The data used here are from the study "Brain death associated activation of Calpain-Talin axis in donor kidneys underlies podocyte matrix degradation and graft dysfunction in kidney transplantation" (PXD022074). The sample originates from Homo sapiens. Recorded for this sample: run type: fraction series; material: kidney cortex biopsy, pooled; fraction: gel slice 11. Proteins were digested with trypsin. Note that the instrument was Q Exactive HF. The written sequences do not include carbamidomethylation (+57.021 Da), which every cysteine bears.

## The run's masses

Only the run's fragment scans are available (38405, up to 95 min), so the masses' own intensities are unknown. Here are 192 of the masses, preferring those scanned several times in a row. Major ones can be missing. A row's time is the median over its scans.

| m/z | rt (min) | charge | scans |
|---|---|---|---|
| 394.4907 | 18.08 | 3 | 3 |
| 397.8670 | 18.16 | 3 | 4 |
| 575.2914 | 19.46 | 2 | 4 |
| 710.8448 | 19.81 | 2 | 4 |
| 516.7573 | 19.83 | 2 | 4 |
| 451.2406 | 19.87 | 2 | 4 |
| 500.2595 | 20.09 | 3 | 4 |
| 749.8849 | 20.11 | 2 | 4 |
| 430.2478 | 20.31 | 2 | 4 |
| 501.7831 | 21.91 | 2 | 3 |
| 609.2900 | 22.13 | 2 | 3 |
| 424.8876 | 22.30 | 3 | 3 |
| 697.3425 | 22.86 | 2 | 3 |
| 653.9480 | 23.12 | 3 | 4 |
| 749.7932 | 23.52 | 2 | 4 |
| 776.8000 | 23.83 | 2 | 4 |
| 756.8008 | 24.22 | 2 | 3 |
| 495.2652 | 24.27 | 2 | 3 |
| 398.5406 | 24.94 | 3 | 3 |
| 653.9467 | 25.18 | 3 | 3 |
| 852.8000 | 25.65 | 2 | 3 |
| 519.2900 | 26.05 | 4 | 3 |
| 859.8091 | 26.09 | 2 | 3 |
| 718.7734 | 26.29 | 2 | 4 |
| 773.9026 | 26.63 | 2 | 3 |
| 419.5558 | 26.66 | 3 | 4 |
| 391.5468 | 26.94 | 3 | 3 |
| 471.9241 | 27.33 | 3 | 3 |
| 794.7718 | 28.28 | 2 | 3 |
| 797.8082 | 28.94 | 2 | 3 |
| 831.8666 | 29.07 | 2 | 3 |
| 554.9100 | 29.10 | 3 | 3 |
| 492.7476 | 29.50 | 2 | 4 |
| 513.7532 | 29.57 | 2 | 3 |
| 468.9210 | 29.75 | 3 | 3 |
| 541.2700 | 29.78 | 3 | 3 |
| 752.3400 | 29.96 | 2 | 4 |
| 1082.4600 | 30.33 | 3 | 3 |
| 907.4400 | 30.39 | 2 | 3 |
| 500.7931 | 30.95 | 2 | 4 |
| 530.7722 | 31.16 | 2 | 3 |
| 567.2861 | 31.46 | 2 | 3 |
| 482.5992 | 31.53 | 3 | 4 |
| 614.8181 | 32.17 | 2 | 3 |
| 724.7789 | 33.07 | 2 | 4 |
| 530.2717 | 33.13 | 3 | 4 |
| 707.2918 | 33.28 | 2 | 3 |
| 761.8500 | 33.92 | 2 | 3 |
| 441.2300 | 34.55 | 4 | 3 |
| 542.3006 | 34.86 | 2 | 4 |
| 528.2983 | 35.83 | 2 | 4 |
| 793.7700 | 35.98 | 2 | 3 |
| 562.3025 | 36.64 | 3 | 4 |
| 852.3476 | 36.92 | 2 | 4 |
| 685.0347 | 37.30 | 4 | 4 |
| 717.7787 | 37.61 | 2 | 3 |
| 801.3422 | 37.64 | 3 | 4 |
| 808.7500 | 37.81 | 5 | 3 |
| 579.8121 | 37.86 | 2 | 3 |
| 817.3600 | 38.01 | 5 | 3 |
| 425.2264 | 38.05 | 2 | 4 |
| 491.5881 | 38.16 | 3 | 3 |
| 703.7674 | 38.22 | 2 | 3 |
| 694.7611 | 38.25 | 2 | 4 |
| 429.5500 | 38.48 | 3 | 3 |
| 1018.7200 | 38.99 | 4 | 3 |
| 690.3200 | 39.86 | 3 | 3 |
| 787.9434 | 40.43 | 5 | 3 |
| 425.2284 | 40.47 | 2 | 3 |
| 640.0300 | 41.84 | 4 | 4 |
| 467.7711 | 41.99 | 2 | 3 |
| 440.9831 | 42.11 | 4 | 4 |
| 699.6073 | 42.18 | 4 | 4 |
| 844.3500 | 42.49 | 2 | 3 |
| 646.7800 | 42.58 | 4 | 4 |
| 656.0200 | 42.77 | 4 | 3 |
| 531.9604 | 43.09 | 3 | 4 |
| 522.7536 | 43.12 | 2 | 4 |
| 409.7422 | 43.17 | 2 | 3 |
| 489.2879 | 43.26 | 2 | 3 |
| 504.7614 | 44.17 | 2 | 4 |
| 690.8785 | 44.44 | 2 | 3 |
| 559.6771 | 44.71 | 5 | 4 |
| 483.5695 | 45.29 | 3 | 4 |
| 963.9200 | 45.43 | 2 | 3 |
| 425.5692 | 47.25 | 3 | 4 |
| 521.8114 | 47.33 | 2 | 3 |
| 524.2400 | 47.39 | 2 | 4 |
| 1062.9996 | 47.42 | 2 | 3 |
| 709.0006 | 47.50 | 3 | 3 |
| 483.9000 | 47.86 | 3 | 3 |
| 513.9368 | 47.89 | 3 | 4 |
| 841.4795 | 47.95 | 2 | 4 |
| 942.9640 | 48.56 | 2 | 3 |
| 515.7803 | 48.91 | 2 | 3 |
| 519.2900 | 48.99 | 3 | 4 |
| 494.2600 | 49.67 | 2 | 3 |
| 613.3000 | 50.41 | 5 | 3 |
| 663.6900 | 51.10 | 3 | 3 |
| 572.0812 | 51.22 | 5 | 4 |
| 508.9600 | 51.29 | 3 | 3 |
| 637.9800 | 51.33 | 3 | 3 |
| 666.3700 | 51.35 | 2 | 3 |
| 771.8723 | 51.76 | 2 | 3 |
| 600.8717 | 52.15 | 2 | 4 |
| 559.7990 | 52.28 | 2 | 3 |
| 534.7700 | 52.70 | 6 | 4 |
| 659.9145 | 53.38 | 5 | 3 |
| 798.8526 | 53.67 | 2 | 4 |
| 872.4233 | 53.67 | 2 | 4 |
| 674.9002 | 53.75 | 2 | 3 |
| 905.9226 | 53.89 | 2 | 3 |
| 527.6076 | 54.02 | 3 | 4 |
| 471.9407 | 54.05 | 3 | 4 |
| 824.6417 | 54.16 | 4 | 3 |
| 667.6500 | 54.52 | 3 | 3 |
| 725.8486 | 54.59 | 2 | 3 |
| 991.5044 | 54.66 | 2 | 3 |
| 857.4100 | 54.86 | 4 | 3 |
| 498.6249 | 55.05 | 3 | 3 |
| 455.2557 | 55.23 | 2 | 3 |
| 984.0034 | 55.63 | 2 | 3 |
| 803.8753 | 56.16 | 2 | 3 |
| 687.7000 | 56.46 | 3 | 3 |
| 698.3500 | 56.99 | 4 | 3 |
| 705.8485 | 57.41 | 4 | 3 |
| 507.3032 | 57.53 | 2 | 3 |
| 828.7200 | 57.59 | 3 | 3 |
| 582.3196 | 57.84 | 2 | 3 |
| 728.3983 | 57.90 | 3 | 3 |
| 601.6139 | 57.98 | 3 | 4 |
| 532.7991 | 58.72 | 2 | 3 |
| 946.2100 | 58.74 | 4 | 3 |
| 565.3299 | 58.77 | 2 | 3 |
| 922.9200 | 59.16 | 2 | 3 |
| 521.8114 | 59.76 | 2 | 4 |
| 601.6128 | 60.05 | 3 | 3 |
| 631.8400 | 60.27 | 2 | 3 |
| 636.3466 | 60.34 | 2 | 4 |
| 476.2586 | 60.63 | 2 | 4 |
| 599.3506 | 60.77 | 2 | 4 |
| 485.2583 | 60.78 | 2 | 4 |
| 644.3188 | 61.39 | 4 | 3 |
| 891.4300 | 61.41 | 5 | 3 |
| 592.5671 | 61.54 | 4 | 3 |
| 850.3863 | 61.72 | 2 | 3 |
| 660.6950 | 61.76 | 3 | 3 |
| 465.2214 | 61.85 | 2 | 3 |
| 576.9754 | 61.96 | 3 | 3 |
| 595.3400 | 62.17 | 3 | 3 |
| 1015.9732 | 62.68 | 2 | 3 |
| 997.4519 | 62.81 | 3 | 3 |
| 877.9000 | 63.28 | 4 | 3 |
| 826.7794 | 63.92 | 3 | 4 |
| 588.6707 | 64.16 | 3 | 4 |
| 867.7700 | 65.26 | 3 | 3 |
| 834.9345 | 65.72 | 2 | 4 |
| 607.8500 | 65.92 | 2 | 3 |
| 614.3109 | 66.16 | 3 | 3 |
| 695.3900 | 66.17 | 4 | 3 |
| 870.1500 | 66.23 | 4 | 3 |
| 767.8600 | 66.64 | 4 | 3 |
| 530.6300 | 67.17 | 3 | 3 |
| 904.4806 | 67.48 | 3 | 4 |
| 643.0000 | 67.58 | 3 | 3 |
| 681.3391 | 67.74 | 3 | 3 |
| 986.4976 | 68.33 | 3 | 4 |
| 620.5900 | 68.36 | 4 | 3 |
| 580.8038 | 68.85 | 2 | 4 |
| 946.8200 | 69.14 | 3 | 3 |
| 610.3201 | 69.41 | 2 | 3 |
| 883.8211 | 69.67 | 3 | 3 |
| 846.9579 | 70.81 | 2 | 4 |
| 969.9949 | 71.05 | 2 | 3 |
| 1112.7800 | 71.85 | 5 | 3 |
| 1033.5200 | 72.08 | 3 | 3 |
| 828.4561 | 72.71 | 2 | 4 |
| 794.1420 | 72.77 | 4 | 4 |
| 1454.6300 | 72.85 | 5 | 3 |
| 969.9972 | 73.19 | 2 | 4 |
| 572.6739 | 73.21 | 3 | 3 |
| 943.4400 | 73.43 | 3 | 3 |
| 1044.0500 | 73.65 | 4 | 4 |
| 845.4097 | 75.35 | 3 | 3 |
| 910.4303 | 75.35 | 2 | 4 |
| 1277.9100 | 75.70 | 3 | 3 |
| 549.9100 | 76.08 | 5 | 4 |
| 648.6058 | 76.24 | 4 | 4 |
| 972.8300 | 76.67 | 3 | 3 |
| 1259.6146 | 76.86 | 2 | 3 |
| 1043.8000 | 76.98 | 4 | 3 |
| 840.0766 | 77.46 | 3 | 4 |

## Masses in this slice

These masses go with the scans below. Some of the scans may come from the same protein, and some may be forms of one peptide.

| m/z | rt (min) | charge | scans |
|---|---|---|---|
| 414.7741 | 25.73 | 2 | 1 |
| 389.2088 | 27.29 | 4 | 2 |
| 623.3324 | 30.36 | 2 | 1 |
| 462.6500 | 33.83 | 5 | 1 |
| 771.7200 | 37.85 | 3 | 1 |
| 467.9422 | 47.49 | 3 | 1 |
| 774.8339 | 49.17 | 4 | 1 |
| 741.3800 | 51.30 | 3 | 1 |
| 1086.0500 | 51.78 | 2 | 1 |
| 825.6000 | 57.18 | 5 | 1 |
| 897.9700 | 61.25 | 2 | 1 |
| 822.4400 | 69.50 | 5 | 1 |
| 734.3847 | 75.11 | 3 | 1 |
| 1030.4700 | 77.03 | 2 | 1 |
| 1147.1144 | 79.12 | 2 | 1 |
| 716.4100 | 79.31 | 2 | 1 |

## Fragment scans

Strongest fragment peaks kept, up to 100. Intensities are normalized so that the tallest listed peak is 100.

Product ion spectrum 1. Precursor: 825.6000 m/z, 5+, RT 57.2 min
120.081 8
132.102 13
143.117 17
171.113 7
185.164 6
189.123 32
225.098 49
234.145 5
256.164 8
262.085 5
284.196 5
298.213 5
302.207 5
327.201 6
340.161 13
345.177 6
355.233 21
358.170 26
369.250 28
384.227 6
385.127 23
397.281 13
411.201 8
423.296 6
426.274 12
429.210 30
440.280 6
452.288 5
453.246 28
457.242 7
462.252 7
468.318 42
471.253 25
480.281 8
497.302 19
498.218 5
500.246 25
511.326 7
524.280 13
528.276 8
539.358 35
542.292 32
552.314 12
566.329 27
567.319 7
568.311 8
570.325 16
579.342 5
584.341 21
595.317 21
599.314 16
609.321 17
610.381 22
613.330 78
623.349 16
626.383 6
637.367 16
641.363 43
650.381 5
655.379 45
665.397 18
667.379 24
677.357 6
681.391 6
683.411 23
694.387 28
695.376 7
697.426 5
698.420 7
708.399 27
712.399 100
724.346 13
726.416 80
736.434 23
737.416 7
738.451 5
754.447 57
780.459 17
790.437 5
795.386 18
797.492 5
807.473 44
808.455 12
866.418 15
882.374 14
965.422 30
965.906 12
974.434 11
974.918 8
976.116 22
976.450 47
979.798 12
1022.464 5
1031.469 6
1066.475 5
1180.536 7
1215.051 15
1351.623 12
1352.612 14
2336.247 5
Fragment assignments: 976.450 = y24+++ | 171.113 = b2+ | 284.196 = b3+ | 440.280 = b5+ | 511.326 = b6+ | 754.447 = b9+ | 736.434 = b9-H2O+ | 143.117 = a2+ | 120.081 = imm F
Assignment: VAIVGAGVSGLASIKCCLEEGLEPTCFERSDDLGGLWR via the M+2 peak 35%

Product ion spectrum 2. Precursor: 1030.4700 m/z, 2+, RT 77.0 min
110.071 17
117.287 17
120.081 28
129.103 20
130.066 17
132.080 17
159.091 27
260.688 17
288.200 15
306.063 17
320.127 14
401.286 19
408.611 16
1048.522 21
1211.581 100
Fragment assignments: 288.200 = y2+ | 401.286 = y3+ | 1048.522 = y8+ | 1211.581 = y9+ | 320.127 = int. GDF | 120.081 = imm F | 159.091 = imm W
Assignment: GWGEGDFVYQCMEVLLR via the M+1 peak 85%

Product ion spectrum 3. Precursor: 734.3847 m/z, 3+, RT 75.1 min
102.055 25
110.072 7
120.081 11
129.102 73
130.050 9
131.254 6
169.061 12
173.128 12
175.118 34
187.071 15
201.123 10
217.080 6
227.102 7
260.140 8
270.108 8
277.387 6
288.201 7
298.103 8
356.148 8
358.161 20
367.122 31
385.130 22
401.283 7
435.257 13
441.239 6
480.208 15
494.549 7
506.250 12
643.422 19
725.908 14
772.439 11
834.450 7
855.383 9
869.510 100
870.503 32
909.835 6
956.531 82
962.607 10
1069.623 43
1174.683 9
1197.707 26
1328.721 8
Fragment assignments: 175.118 = y1+ | 288.201 = y2+ | 401.283 = y3+ | 643.422 = y5+ | 869.510 = y7+ | 435.257 = y7++ | 956.531 = y8+ | 1069.623 = y9+ | 1197.707 = y10+ | 187.071 = b2+ | 834.450 = y14-H2O++ | 169.061 = b2-H2O+ | 298.103 = b3-H2O+ | 385.130 = b4-H2O+ | 855.383 = b8-H2O+ | 102.055 = a1+ | 173.128 = int. SL-CO | 201.123 = int. SL | 217.080 = int. ES | 227.102 = int. PE | 260.140 = int. MK | 358.161 = int. LED
Assignment: EGESLEDLMKLSPEELLLR 99%

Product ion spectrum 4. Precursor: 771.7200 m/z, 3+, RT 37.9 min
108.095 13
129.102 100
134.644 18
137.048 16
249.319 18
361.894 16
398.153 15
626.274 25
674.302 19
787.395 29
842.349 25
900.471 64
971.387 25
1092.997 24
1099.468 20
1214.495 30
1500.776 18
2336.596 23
Fragment assignments: 787.395 = b7+ | 129.102 = y1-H2O+
Assignment: LANIM[Oxidation]DLNKDGSIDFNEFLK 30%; alternatively KSLMDLANDACQLLSGERYK via the M+1 peak 30%

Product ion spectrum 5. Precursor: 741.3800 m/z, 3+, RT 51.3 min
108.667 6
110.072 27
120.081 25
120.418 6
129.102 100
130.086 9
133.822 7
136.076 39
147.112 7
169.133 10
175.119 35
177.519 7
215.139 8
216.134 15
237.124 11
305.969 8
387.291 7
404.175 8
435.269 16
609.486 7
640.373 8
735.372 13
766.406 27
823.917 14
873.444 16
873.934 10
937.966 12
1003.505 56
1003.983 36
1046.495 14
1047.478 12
Fragment assignments: 175.119 = y1+ | 766.406 = y12++ | 823.917 = y13++ | 873.444 = y14++ | 937.966 = y15++ | 1003.505 = y16++ | 216.134 = b2+ | 735.372 = prec-NH3+++ | 120.081 = imm F
Assignment: SKMEVDEALVFRPEWTQR via the M+1 peak 90%

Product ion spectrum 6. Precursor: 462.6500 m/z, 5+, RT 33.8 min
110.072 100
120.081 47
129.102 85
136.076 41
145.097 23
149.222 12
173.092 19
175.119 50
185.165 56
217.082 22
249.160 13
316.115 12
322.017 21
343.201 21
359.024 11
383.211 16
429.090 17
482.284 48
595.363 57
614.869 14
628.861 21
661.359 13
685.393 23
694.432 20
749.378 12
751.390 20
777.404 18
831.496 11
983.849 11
Fragment assignments: 175.119 = y1+ | 383.211 = y3+ | 482.284 = y4+ | 595.363 = y5+ | 694.432 = y6+ | 831.496 = y7+ | 628.861 = y11++ | 777.404 = y13++ | 185.165 = a2+ | 110.072 = imm H
Assignment: IVDEAVKHCPTVQHVLVAHR via the M+1 peak 90%

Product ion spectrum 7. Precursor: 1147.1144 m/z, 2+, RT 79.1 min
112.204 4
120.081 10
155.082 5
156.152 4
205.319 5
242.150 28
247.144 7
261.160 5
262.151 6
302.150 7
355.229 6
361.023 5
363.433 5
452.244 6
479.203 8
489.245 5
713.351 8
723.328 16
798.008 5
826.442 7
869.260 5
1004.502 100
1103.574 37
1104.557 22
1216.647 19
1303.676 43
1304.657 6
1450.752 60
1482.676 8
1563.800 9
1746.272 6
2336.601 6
Fragment assignments: 262.151 = y2+ | 479.203 = y4+ | 723.328 = y6+ | 1004.502 = y9+ | 1103.574 = y10+ | 1216.647 = y11+ | 1303.676 = y12+ | 1450.752 = y13+ | 242.150 = b3+ | 826.442 = b8-NH3+ | 261.160 = int. LF | 489.245 = int. LFNN | 120.081 = imm F
Assignment: GALLFNNIFSIVPAILMGCSR 99%

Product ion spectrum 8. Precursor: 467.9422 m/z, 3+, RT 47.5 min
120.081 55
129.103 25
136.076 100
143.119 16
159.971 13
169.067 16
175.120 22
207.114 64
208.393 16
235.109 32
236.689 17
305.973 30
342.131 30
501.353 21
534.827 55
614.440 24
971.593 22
Fragment assignments: 175.120 = y1+ | 501.353 = y4+ | 614.440 = y5+ | 971.593 = y8+ | 534.827 = y9++ | 235.109 = b2+ | 207.114 = a2+ | 342.131 = int. PDE | 136.076 = imm Y
Assignment: YAVPDEILVVKR 99%

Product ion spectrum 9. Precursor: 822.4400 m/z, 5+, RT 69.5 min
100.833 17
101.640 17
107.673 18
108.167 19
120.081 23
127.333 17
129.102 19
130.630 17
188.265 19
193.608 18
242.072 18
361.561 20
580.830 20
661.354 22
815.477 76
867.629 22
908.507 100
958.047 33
Fragment assignments: -
Assignment: unknown

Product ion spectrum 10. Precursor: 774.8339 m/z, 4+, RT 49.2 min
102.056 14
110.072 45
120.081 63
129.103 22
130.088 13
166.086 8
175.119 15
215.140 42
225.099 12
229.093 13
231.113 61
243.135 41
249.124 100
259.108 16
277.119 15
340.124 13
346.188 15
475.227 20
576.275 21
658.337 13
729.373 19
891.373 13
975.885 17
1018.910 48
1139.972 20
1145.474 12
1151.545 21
Fragment assignments: -
Assignment: no reliable match

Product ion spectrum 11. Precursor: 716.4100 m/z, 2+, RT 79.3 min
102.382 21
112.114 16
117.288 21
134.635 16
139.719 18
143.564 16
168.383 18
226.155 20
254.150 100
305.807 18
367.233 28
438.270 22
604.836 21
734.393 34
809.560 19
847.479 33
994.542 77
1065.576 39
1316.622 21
Fragment assignments: 734.393 = y6+ | 847.479 = y7+ | 994.542 = y8+ | 1065.576 = y9+ | 254.150 = b2+ | 367.233 = b3+ | 438.270 = b4+ | 112.114 = a1+ | 226.155 = a2+
Assignment: [Delta:H(2)C(2)]-LNLAFIANLFNR 40%

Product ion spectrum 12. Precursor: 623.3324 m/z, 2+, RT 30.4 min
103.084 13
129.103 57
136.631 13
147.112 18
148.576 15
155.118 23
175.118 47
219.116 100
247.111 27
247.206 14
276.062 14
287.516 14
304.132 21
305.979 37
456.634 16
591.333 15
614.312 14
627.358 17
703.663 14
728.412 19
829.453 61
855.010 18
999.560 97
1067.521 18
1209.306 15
Fragment assignments: 175.118 = y1+ | 627.358 = y5+ | 728.412 = y6+ | 829.453 = y7+ | 999.560 = y9+ | 247.111 = b2+ | 304.132 = b3+ | 219.116 = a2+ | 591.333 = prec-CH4SO++
Assignment: M[Oxidation]VGLTTTHTLR 99%

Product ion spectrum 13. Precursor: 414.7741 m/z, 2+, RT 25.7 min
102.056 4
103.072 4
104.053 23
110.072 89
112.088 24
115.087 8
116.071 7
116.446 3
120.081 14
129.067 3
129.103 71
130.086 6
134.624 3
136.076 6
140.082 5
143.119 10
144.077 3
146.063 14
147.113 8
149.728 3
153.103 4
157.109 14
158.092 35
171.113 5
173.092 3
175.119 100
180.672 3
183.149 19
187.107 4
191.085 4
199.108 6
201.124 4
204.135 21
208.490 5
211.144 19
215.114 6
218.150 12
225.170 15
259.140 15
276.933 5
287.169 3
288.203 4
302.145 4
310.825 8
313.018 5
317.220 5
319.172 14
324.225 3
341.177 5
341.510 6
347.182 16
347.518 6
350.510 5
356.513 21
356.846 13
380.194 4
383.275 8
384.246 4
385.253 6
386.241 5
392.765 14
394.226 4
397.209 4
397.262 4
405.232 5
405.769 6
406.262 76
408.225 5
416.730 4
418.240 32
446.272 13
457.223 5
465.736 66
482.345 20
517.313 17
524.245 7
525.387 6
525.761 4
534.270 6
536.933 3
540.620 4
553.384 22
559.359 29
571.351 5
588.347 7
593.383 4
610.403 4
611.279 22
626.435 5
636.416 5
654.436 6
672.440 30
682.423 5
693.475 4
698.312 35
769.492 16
Fragment assignments: 175.119 = y1+ | 446.272 = y4+ | 559.359 = y5+ | 672.440 = y6+ | 383.275 = b3+ | 482.345 = b4+ | 553.384 = b5+ | 654.436 = b6+ | 157.109 = y1-H2O+ | 158.092 = y1-NH3+ | 259.140 = y2-NH3+ | 636.416 = b6-H2O+ | 525.387 = a5+ | 626.435 = a6+ | 405.769 = prec-H2O++ | 406.262 = prec-NH3++ | 112.088 = imm R-NH3
Assignment: RLIVATR 99%

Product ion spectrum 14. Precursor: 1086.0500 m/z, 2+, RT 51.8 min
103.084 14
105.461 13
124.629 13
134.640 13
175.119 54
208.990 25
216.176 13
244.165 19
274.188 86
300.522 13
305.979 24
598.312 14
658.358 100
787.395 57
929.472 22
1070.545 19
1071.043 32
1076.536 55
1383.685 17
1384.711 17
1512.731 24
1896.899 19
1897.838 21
Fragment assignments: 175.119 = y1+ | 274.188 = y2+ | 658.358 = y6+ | 787.395 = y7+ | 1383.685 = b12+ | 1512.731 = b13+ | 1896.899 = b17+ | 1076.536 = prec-H2O++
Assignment: SPESVALIWERDEPGTEVR via the M+1 peak 60%

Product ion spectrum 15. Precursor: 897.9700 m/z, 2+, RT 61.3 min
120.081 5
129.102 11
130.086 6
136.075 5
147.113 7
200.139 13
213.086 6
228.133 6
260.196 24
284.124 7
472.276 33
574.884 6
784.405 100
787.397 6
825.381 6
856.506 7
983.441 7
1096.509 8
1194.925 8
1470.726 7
Fragment assignments: 147.113 = y1+ | 260.196 = y2+ | 472.276 = y4+ | 856.506 = y8+ | 1470.726 = y13+ | 784.405 = y14++ | 228.133 = b2+ | 129.102 = y1-H2O+ | 130.086 = y1-NH3+ | 200.139 = a2+ | 213.086 = int. PD
Assignment: NLPPEEQMISALPDIK 90%

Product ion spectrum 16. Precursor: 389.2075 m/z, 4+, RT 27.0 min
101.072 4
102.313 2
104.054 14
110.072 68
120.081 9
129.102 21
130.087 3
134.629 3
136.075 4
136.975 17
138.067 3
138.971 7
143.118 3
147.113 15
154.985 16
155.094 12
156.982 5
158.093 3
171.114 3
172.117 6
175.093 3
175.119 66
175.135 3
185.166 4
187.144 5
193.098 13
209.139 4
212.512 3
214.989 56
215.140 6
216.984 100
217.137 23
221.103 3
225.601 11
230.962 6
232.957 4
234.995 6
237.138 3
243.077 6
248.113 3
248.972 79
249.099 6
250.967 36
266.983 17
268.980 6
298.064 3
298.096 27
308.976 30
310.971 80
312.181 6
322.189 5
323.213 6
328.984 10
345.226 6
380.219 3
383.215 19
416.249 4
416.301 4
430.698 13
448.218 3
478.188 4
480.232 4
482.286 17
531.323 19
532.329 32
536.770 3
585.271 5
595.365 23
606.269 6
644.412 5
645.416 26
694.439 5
Fragment assignments: 175.119 = y1+ | 312.181 = y2+ | 383.215 = y3+ | 482.286 = y4+ | 595.365 = y5+ | 694.439 = y6+ | 416.249 = y7++ | 298.096 = b2+ | 430.698 = b7++ | 480.232 = b8++ | 536.770 = b9++ | 158.093 = y1-NH3+ | 478.188 = b4-H2O+ | 101.072 = imm Q | 110.072 = imm H
Assignment: HCPTVQHVLVAHR 99%

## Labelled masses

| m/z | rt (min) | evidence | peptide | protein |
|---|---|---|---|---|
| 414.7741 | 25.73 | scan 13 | RLIVATR | EPM2AIP1 |
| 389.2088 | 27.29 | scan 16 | HCPTVQHVLVAHR | ACSS1 |
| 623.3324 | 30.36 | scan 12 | M[Oxidation]VGLTTTHTLR | EPM2AIP1 |
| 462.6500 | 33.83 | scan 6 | IVDEAVKHCPTVQHVLVAHR via the M+1 peak | ACSS1 |
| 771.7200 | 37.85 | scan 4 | LANIM[Oxidation]DLNKDGSIDFNEFLK (only a guess) | - |
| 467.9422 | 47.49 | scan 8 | YAVPDEILVVKR | ACSS1 |
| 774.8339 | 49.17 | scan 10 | unknown | - |
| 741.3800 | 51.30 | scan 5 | SKMEVDEALVFRPEWTQR via the M+1 peak | EPM2AIP1 |
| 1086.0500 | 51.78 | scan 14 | SPESVALIWERDEPGTEVR via the M+1 peak (uncertain) | ACSS1, if the peptide is right |
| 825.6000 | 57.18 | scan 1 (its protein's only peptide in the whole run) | VAIVGAGVSGLASIKCCLEEGLEPTCFERSDDLGGLWR via the M+2 peak (only a guess) | FMO1, if the peptide is right (rests on one peptide) |
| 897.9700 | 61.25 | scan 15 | NLPPEEQMISALPDIK | PPM1G |
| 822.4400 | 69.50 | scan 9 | unknown | - |
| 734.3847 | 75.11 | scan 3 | EGESLEDLMKLSPEELLLR | LCP1 |
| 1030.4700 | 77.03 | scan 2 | GWGEGDFVYQCMEVLLR via the M+1 peak | EPM2AIP1 |
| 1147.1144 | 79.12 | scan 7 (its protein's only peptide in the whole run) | GALLFNNIFSIVPAILMGCSR | SLC2A5 (rests on one peptide) |
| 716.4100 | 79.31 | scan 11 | [Delta:H(2)C(2)]-LNLAFIANLFNR (only a guess) | LCP1, if the peptide is right |

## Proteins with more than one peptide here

- Scans 2, 5, 12 and 13: 4 peptides of EPM2A-interacting protein 1 (EPM2AIP1, Q7L775). These scans cover residues 8-25, 44-50, 114-130 and 241-251 of its 607 residues.
- Scans 6, 8 and 16: 3 peptides of Acetyl-coenzyme A synthetase 2-like, mitochondrial (ACSS1, Q9NUB1). These scans cover residues 234-253 and 623-634 of its 689 residues. Scan 14 may belong here too.